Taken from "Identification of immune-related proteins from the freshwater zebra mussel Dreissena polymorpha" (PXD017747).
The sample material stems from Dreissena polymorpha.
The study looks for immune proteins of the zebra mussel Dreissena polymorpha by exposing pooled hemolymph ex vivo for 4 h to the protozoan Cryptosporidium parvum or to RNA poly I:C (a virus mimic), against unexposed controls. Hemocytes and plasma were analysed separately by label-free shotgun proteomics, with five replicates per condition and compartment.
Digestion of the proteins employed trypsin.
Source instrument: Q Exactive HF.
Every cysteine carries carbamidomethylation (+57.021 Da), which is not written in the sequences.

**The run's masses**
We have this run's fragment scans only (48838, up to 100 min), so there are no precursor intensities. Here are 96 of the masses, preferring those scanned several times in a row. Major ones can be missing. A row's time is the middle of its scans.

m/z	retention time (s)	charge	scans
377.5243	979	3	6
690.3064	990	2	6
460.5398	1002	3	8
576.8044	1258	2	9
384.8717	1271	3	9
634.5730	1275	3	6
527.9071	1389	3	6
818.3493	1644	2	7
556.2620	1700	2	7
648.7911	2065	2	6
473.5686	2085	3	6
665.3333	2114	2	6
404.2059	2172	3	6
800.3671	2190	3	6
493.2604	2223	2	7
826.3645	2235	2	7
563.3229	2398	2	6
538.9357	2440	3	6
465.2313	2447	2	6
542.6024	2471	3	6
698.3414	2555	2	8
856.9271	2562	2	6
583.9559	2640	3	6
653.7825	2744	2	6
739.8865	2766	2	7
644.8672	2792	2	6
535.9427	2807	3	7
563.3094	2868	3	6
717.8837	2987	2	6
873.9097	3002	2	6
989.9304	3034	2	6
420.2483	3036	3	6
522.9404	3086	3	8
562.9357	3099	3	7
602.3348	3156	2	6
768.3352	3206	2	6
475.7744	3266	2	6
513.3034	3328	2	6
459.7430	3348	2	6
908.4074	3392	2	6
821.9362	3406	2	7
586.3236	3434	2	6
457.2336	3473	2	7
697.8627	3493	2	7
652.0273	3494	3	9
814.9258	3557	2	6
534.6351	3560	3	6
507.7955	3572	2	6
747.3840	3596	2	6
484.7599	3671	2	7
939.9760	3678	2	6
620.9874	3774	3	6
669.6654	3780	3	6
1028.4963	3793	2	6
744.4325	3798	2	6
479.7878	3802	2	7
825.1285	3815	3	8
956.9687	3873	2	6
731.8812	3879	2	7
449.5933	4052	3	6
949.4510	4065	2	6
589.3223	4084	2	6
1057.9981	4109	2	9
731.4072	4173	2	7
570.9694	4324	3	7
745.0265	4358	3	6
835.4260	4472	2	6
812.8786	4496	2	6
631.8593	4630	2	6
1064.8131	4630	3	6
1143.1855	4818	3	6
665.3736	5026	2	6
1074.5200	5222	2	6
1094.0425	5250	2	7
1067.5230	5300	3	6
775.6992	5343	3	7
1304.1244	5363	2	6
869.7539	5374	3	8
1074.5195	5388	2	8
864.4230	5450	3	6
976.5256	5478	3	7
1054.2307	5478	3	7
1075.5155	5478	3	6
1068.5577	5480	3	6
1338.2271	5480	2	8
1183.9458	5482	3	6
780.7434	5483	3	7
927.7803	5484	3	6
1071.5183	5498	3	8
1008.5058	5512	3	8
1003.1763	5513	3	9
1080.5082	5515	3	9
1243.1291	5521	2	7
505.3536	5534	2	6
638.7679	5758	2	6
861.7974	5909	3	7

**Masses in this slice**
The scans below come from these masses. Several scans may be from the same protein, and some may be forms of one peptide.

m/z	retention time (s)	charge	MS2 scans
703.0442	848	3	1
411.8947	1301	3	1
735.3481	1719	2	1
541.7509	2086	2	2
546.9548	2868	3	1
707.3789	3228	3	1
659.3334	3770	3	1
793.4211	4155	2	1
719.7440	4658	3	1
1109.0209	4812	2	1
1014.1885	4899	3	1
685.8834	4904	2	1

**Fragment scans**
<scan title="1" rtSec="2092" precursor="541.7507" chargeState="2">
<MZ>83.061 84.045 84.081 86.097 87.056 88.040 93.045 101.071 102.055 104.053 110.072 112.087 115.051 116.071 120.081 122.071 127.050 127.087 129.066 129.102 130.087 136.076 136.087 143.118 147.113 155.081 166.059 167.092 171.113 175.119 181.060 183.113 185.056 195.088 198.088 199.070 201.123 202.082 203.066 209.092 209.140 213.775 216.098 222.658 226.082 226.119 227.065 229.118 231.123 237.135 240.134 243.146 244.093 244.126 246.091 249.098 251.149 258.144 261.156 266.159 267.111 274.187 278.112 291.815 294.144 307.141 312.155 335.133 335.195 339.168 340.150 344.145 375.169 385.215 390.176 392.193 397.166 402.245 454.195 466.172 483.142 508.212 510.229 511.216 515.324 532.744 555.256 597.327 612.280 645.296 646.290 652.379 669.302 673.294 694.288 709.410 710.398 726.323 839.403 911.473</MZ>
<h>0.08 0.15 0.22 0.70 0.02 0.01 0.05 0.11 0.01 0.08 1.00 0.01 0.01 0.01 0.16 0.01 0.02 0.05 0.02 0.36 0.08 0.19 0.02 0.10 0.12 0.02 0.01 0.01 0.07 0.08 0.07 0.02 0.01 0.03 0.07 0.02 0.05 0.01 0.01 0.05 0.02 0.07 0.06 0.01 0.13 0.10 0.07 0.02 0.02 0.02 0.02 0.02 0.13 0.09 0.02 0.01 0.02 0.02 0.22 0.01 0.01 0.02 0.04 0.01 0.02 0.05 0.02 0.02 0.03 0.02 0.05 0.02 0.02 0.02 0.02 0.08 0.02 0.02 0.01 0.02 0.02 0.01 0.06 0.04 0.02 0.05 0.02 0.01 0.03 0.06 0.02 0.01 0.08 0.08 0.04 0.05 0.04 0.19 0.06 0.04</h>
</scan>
Best candidate: QDLGGGYMNK [99%]
Protein: Sema domain-containing protein (DPMN_105722, A0A9D4K3P0)
Fragment assignments:
imm Q-NH3 84.05
imm K-NH3 84.08
imm L/I 86.10
imm N 87.06
imm D 88.04
a1 101.07
imm M 104.05
int. GG 115.05
y1-H2O 129.10
y1-NH3 130.09
imm Y 136.08
int. LG-CO 143.12
y1 147.11
int. LG 171.11
int. DL-CO 201.12
a2 216.10
b2-H2O 226.08
b2-NH3 227.07
int. DL 229.12
y2-H2O 243.15
b2 244.09
y2-NH3 244.13
int. MN 246.09
y2 261.16
int. GGY 278.11
int. GGGY 335.13
b3-H2O 339.17
b3-NH3 340.15
y3-NH3 375.17
y3 392.19
b5-NH3 454.20
int. GYMN 466.17
b6-H2O 510.23
b6-NH3 511.22
precursor-H2O++ 532.74
y4 555.26
y5 612.28
y6 669.30
b7-H2O 673.29
y7 726.32
y8 839.40

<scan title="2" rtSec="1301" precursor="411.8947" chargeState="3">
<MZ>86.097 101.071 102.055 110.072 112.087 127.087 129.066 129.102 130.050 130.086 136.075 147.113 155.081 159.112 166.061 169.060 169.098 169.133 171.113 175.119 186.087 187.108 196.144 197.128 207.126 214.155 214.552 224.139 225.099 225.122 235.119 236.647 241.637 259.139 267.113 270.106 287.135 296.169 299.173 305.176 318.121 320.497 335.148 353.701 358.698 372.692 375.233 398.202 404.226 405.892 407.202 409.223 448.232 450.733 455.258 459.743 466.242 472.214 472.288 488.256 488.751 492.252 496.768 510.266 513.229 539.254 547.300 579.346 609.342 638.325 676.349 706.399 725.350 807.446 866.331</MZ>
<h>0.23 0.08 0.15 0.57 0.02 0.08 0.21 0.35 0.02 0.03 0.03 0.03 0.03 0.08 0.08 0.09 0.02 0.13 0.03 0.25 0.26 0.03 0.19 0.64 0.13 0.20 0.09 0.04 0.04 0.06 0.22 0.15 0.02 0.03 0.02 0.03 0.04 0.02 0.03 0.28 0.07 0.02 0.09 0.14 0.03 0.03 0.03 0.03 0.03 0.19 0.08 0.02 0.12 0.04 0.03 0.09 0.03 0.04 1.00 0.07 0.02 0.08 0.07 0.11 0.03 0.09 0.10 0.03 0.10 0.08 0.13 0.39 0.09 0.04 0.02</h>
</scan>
Best candidate: QIGQTPHPVTR [99%]
Protein: Microtubule-associated protein futsch (DPMN_103399, A0A9D4H9P8)
Fragment assignments:
imm L/I 86.10
a1 101.07
imm H 110.07
imm R-NH3 112.09
int. PV-CO 169.13
int. IG 171.11
y1 175.12
int. GQ 186.09
int. PV 197.13
a2 214.16
b2-H2O 224.14
b2-NH3 225.12
int. PH 235.12
y4++ 236.65
y2-NH3 259.14
int. GQT 287.14
y5-H2O++ 296.17
b3 299.17
y5++ 305.18
y6++ 353.70
b7-H2O++ 372.69
y3 375.23
y7++ 404.23
precursor-H2O+++ 405.89
b4-H2O 409.22
y4-NH3 455.26
y8-NH3++ 459.74
y4 472.29
y9-NH3++ 488.26
y9++ 496.77
b5-H2O 510.27
y5 609.34
y6 706.40
y7 807.45

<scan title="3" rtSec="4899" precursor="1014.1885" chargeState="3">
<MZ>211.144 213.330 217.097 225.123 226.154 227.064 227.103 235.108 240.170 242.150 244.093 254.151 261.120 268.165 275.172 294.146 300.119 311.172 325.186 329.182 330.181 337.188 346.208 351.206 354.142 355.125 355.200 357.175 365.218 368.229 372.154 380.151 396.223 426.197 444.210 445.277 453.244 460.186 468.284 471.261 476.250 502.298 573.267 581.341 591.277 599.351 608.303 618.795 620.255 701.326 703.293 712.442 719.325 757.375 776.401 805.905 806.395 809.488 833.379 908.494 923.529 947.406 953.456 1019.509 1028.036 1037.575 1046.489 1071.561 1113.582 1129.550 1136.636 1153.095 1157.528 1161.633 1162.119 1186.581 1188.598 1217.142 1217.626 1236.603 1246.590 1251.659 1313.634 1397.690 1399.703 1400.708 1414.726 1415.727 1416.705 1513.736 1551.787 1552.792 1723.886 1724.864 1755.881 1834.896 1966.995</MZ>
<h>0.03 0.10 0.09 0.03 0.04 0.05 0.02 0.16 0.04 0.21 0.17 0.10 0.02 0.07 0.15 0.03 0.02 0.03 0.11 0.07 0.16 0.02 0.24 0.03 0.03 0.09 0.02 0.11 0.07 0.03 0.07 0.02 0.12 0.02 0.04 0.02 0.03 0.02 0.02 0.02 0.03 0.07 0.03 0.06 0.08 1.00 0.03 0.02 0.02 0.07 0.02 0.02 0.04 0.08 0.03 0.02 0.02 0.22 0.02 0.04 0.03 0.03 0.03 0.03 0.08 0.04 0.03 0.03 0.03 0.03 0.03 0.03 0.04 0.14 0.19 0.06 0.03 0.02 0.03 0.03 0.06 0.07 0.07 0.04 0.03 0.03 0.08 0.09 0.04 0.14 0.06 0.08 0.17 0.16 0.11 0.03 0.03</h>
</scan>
Best candidate: FSLQDQPGISLVGFHYDVNNPLPGVAAGK [99%]
Protein: Uncharacterized protein (DPMN_006628, A0A9D4MVT4)
Fragment assignments:
int. PL 211.14
b2-H2O 217.10
b2 235.11
int. LQ 242.15
int. QD 244.09
int. PGV 254.15
int. PGI 268.17
y3 275.17
int. NPL 325.19
y4-NH3 329.18
b3-H2O 330.18
y4 346.21
int. PGIS 355.20
int. LQD 357.18
int. PLPG 365.22
int. QDQ 372.15
int. QPGI 396.22
int. SLQD 444.21
y5 445.28
int. PGVAAG 453.24
int. PGISL 468.28
b4 476.25
y6 502.30
b5-H2O 573.27
b5 591.28
y7 599.35
b6-H2O 701.33
y15++ 776.40
y9 809.49
y10 923.53
y20++ 1028.04
y11 1037.58
y12 1136.64
y23-NH3++ 1153.10
y24-NH3++ 1217.14
y13 1251.66
y14 1414.73
y14 iso1 1415.73
y15 1551.79
y15 iso1 1552.79
y17 1755.88

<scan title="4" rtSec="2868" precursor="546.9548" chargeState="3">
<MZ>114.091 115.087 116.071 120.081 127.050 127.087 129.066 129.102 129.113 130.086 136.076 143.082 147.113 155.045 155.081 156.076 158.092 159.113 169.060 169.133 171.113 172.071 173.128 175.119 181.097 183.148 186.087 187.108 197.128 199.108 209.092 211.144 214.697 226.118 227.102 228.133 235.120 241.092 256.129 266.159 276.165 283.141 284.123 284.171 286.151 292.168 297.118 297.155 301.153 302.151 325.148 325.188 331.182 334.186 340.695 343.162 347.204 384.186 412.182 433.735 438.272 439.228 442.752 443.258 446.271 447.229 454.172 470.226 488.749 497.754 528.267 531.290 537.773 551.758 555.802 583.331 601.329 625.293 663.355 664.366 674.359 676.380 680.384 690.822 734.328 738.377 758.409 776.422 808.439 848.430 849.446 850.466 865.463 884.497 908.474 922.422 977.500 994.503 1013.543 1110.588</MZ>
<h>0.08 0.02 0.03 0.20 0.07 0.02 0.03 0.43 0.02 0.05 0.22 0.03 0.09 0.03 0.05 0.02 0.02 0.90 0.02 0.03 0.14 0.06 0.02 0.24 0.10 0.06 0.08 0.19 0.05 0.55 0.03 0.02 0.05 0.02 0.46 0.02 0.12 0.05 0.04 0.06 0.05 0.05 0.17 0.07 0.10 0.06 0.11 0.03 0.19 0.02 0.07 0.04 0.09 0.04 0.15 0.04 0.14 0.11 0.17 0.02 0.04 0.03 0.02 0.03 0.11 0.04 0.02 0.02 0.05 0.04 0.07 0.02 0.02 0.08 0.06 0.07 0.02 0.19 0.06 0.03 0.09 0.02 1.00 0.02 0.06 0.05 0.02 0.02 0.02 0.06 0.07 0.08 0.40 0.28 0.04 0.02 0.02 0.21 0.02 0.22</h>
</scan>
Best candidate: SVSGPTPEPINLYHK [99%]
Protein: Microtubule-associated protein futsch (DPMN_103399, A0A9D4H9P8)
Fragment assignments:
y1-H2O 129.10
y1-NH3 130.09
imm Y 136.08
y1 147.11
a2 159.11
b2 187.11
b3-H2O 256.13
y2-H2O 266.16
y2 284.17
int. PIN 325.19
int. SGPT 343.16
int. PINL 438.27
y7++ 442.75
y7++ iso1 443.26
y3 447.23
y9++ 555.80
int. PINLY 601.33
int. PEPINL 664.37
y5 674.36
y14++ 776.42
y7 884.50
y8 1013.54
y9 1110.59

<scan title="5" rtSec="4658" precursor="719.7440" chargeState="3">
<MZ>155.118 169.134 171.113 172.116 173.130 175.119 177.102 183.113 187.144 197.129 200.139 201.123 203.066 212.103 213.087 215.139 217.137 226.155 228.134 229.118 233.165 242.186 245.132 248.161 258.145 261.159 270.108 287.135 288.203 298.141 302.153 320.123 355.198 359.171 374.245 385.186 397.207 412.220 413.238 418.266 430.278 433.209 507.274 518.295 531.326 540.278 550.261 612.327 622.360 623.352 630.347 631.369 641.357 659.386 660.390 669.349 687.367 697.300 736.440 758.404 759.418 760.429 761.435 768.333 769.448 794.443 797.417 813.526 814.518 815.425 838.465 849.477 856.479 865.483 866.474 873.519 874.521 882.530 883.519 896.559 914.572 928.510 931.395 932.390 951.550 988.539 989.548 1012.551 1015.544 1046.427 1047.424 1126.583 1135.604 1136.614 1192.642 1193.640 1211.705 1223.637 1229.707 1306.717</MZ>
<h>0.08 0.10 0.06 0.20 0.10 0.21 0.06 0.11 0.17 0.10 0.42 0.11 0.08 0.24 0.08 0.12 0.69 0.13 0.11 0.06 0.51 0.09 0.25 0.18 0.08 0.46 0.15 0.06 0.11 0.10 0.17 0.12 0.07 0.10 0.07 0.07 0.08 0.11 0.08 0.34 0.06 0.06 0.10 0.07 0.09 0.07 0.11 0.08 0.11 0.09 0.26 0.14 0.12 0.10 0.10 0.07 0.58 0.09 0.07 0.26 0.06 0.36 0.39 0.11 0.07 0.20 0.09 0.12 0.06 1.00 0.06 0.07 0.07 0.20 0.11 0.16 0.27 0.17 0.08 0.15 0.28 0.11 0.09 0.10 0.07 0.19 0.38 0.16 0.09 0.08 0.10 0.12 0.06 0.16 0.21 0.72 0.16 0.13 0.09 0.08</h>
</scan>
Best candidate: LFIKPTLTLDSLGAGPDGLTK [99%]
Protein: Uncharacterized protein (DPMN_006628, A0A9D4MVT4)
Fragment assignments:
y4-NH3++ 201.12
a2 233.17
y2 248.16
y5-H2O++ 258.15
b2 261.16
int. GPD 270.11
b3 374.25
int. PTLT 413.24
y4 418.27
y6 630.35
y7-H2O 669.35
y7 687.37
y8 758.40
y9-H2O 797.42
b7 813.53
y9 815.43
b8-H2O 896.56
b8 914.57
y10 928.51
y11 1015.54
b11-H2O 1211.71
b11 1229.71

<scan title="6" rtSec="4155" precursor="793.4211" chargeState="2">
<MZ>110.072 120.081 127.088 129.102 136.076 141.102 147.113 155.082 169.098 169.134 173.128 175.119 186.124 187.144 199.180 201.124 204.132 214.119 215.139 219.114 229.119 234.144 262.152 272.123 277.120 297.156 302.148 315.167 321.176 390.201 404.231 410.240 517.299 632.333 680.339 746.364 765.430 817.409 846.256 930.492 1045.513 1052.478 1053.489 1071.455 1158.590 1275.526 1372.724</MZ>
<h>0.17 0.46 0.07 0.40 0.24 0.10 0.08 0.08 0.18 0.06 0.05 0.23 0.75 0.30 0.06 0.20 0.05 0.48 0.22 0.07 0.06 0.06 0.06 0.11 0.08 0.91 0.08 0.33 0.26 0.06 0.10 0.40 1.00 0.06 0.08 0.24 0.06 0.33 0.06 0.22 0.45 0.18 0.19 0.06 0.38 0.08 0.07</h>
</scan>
Best candidate: NVTIIDIANDPVSSK [90%]
Protein: Phosphatidylinositol transfer protein N-terminal domain-containing protein (DPMN_100123, A0A9D4LGS8)
Fragment assignments:
y1-H2O 129.10
y1 147.11
int. VT-CO 173.13
a2 186.12
int. TI-CO 187.14
int. VT 201.12
b2 214.12
int. TI 215.14
int. ID 229.12
y2 234.14
b3-H2O 297.16
b3 315.17
y3 321.18
b4-H2O 410.24
y5 517.30
y6 632.33
y7 746.36
y8 817.41
y9 930.49
y10 1045.51
y11 1158.59
y13 1372.72

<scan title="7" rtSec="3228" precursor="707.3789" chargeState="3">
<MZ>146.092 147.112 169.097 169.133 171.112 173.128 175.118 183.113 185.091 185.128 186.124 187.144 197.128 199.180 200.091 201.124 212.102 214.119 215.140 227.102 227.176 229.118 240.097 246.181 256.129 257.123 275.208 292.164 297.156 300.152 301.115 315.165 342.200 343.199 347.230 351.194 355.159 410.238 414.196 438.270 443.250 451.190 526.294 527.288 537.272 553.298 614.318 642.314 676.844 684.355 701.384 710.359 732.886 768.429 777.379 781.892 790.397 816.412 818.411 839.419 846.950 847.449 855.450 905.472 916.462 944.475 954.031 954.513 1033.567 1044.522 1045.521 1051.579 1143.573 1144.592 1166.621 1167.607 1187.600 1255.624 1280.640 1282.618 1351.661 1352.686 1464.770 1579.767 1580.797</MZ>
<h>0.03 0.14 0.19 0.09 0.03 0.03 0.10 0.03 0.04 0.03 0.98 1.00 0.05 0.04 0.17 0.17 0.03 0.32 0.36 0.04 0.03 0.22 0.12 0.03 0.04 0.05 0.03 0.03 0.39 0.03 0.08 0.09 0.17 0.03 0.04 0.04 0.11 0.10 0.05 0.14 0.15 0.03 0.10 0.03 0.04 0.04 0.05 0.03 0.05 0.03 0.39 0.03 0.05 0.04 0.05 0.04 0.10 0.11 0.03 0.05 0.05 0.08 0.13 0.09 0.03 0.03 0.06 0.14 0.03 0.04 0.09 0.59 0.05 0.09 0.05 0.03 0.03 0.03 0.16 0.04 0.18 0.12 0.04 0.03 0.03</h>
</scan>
Against scan 6, this peptide measures about 534.29 Da heavier. Shared peaks include scan 6's b2, b3 and y1. Moved by the same mass: scan 6's y2 to 768.43 (y6 here), y3 to 855.45 (y7 here), y5 to 1051.58 (y9 here), y7 to 1280.64 (y11 here), y9 to 1464.77 (y13 here).
Best candidate: NVTIIDIANDPVSSKDYKK [99%]
Protein: Phosphatidylinositol transfer protein N-terminal domain-containing protein (DPMN_100123, A0A9D4LGS8)
Fragment assignments:
y1 147.11
int. PV-CO 169.13
int. VT-CO 173.13
int. VT-H2O 183.11
int. IA 185.13
a2 186.12
int. PV 197.13
int. II-CO 199.18
int. VT 201.12
b2 214.12
int. II 227.18
int. ID 229.12
y2 275.21
int. YK 292.16
b3-H2O 297.16
int. DIA 300.15
int. AND 301.12
b3 315.17
int. IID 342.20
b4-H2O 410.24
int. DIAN 414.20
y3 438.27
int. TIID 443.25
y9++ 526.29
y4 553.30
precursor-H2O+++ 701.38
y13++ 732.89
y6 768.43
y14-NH3++ 781.89
y14++ 790.40
y15++ 846.95
y15++ iso1 847.45
y7 855.45
b9 954.51
y9-H2O 1033.57
y9 1051.58
b11 1166.62
y11 1280.64
y12 1351.66
b13 1352.69
y13 1464.77
y14 1579.77
Likely also present: TLQQQTFKVEVDPEQTVK, charge 3, m/z 706.71; its peaks: b2 215.14, y2 246.18, b3 343.20, y3 347.23, y7 816.41, y9 1044.52

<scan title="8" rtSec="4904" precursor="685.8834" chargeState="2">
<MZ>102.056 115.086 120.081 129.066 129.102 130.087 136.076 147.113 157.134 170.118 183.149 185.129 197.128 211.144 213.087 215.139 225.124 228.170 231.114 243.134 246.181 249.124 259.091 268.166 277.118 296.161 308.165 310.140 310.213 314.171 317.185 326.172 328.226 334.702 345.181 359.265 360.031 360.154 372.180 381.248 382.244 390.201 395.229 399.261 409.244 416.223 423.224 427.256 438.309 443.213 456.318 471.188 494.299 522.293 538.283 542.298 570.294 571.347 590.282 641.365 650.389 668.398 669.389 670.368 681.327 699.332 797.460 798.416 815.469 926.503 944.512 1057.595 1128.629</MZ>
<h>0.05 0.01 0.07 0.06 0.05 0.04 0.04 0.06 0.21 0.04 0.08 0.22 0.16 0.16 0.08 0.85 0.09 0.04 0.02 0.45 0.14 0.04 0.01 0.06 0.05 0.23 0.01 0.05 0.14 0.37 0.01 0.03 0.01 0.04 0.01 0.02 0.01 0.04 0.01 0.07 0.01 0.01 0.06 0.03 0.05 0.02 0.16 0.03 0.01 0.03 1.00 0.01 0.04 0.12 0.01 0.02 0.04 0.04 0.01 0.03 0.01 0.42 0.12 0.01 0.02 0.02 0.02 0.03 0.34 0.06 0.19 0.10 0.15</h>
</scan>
Best candidate: EIALEFPDPLVK [99%]
Protein: Sema domain-containing protein (DPMN_105722, A0A9D4K3P0)
Fragment assignments:
a1 102.06
imm F 120.08
y1-H2O 129.10
y1-NH3 130.09
y1 147.11
int. IA-CO 157.13
int. PL-CO 183.15
int. IA 185.13
int. PL 211.14
int. PD 213.09
a2 215.14
b2-H2O 225.12
y2-H2O 228.17
b2 243.13
y2 246.18
int. EF-CO 249.12
int. EF 277.12
b3-H2O 296.16
int. PDP 310.14
int. PLV 310.21
b3 314.17
int. DPL 326.17
y6++ 334.70
y3 359.27
int. FPD 360.15
int. LEF 390.20
a4 399.26
b4-H2O 409.24
int. PDPL 423.22
b4 427.26
y4-H2O 438.31
y4 456.32
int. PDPLV 522.29
b5-H2O 538.28
y5 571.35
y6-H2O 650.39
y6 668.40
y7-H2O 797.46
y7 815.47
y8-H2O 926.50
y8 944.51
y9 1057.60
y10 1128.63

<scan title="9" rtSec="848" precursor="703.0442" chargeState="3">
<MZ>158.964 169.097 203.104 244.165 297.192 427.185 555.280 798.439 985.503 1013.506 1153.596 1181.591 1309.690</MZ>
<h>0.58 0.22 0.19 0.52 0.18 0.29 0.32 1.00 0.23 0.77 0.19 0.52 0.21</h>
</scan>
Best candidate: TTSNPRPTSAPAKPAEEKPK [90%]
Protein: Microtubule-associated protein futsch (DPMN_103399, A0A9D4H9P8)
Fragment assignments:
int. AP 169.10
b2 203.10
y2 244.17
int. PAK 297.19
int. PAEE 427.19
int. PAEEK 555.28
y7 798.44
b10 1013.51
a12 1153.60
b12 1181.59
b13 1309.69

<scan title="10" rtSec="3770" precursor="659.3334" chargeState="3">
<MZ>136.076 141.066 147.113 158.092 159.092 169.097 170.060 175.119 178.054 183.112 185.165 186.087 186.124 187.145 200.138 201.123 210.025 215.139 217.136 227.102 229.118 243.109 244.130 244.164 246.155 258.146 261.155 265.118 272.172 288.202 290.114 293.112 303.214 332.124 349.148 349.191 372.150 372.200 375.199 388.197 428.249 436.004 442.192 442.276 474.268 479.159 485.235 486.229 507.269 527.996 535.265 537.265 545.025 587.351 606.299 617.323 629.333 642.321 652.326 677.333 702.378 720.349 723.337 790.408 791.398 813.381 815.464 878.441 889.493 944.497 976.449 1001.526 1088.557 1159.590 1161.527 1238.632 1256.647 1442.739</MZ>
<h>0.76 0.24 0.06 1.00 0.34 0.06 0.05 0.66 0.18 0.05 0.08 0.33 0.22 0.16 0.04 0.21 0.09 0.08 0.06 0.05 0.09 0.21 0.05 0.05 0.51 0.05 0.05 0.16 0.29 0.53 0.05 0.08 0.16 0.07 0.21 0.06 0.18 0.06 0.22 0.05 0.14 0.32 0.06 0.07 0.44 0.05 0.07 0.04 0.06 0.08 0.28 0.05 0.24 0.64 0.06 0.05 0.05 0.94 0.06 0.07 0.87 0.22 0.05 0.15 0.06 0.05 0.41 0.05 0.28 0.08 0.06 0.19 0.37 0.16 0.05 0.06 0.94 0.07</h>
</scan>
Best candidate: NAYGKWPASGEIDIVEAR [99%]
Protein: Uncharacterized protein (DPMN_006628, A0A9D4MVT4)
Fragment assignments:
imm Y 136.08
a2 158.09
imm W 159.09
int. PA 169.10
y1 175.12
b2 186.09
int. GK 186.12
int. ID-CO 201.12
int. ID 229.12
y2 246.16
b3-NH3 332.12
b3 349.15
y3 375.20
int. PASGE 442.19
y4 474.27
int. YGKW 535.27
y5 587.35
y6 702.38
b6 720.35
y7 815.46
y8 944.50
y9 1001.53
y10 1088.56
y11 1159.59
b11 1161.53
y12-H2O 1238.63
y12 1256.65
y13 1442.74

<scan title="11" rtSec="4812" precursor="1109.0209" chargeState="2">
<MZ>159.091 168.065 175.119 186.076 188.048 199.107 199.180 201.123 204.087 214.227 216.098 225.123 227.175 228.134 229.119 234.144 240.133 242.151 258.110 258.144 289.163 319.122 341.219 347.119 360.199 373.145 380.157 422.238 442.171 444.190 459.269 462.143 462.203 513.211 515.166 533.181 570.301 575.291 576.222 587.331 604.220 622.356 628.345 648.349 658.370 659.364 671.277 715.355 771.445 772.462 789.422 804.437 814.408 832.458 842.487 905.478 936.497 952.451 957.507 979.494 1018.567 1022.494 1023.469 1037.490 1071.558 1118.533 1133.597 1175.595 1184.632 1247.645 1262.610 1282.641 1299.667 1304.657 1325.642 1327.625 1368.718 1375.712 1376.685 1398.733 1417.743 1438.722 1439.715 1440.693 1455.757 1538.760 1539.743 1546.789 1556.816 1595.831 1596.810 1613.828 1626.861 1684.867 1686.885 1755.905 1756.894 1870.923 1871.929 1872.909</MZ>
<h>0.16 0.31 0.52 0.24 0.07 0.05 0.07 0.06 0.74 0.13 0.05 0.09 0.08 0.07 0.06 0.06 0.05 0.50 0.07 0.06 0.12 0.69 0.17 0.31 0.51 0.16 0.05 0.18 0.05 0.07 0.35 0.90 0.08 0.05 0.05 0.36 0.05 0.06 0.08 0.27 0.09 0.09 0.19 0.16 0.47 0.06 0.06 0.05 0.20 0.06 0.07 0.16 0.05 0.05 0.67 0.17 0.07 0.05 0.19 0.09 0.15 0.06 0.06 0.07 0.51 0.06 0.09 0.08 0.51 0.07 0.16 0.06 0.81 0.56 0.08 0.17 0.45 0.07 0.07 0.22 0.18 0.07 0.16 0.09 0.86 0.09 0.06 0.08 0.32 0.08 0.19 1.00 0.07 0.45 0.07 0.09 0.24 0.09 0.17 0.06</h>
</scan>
Best candidate: CWDAAGTGVDINDALAQVANR [99%]
Protein: Microtubule-associated protein futsch (DPMN_103399, A0A9D4H9P8)
Fragment assignments:
imm W 159.09
y1 175.12
int. DI-CO 201.12
int. GTG 216.10
int. IN 228.13
int. DI 229.12
int. TGV-H2O 240.13
int. DAA 258.11
int. TGV 258.14
y2 289.16
a2 319.12
b2 347.12
y3 360.20
int. WDAA 444.19
y4 459.27
b3 462.14
b4-H2O 515.17
b4 533.18
y5-NH3 570.30
a5 576.22
y5 587.33
b5 604.22
y6 658.37
y7 771.45
y8 842.49
y9 957.51
y10 1071.56
y11 1184.63
y12-NH3 1282.64
y12 1299.67
y13 1398.73
y14-NH3 1438.72
y14 1455.76
y15 1556.82
y16-H2O 1595.83
y16-NH3 1596.81
y16 1613.83
y17 1684.87
y18 1755.91
y19 1870.92
y19 iso1 1871.93

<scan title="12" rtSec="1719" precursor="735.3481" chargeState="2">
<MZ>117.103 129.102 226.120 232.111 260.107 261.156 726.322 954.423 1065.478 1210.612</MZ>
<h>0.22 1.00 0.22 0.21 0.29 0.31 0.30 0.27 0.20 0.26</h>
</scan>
Best candidate: VCKQDLGGGYMNK [90%]
Protein: Sema domain-containing protein (DPMN_105722, A0A9D4K3P0)
Fragment assignments:
y1-H2O 129.10
a2 232.11
b2 260.11
y2 261.16
y7 726.32
y9 954.42
y10-NH3 1065.48
y11 1210.61

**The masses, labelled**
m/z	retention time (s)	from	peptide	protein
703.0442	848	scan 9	TTSNPRPTSAPAKPAEEKPK	Microtubule-associated protein futsch (A0A9D4H9P8)
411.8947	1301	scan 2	QIGQTPHPVTR	Microtubule-associated protein futsch (A0A9D4H9P8)
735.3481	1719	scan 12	VCKQDLGGGYMNK	Sema domain-containing protein (A0A9D4K3P0)
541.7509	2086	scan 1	QDLGGGYMNK	Sema domain-containing protein (A0A9D4K3P0)
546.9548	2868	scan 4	SVSGPTPEPINLYHK	Microtubule-associated protein futsch (A0A9D4H9P8)
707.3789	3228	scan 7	NVTIIDIANDPVSSKDYKK	Phosphatidylinositol transfer protein N-terminal domain-containing protein (A0A9D4LGS8)
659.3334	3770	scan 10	NAYGKWPASGEIDIVEAR	Uncharacterized protein (A0A9D4MVT4)
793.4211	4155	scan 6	NVTIIDIANDPVSSK	Phosphatidylinositol transfer protein N-terminal domain-containing protein (A0A9D4LGS8)
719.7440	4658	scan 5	LFIKPTLTLDSLGAGPDGLTK	Uncharacterized protein (A0A9D4MVT4)
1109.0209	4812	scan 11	CWDAAGTGVDINDALAQVANR	Microtubule-associated protein futsch (A0A9D4H9P8)
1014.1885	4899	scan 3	FSLQDQPGISLVGFHYDVNNPLPGVAAGK	Uncharacterized protein (A0A9D4MVT4)
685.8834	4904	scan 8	EIALEFPDPLVK	Sema domain-containing protein (A0A9D4K3P0)

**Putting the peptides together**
- Scans 1, 8 and 12: 3 peptides of Sema domain-containing protein (DPMN_105722, A0A9D4K3P0). These scans cover residues 113-124 and 133-145 of its 236 residues.
- Scans 2, 4, 9 and 11: 4 peptides of Microtubule-associated protein futsch (DPMN_103399, A0A9D4H9P8). These scans cover residues 3-23, 322-347 and 1464-1483 of its 1631 residues.
- Scans 3, 5 and 10: 3 peptides of Uncharacterized protein (DPMN_006628, A0A9D4MVT4). These scans cover residues 33-61, 265-285 and 361-378 of its 559 residues.
- Scans 6 and 7: 2 peptides of Phosphatidylinositol transfer protein N-terminal domain-containing protein (DPMN_100123, A0A9D4LGS8). These scans cover residues 159-177 of its 287 residues.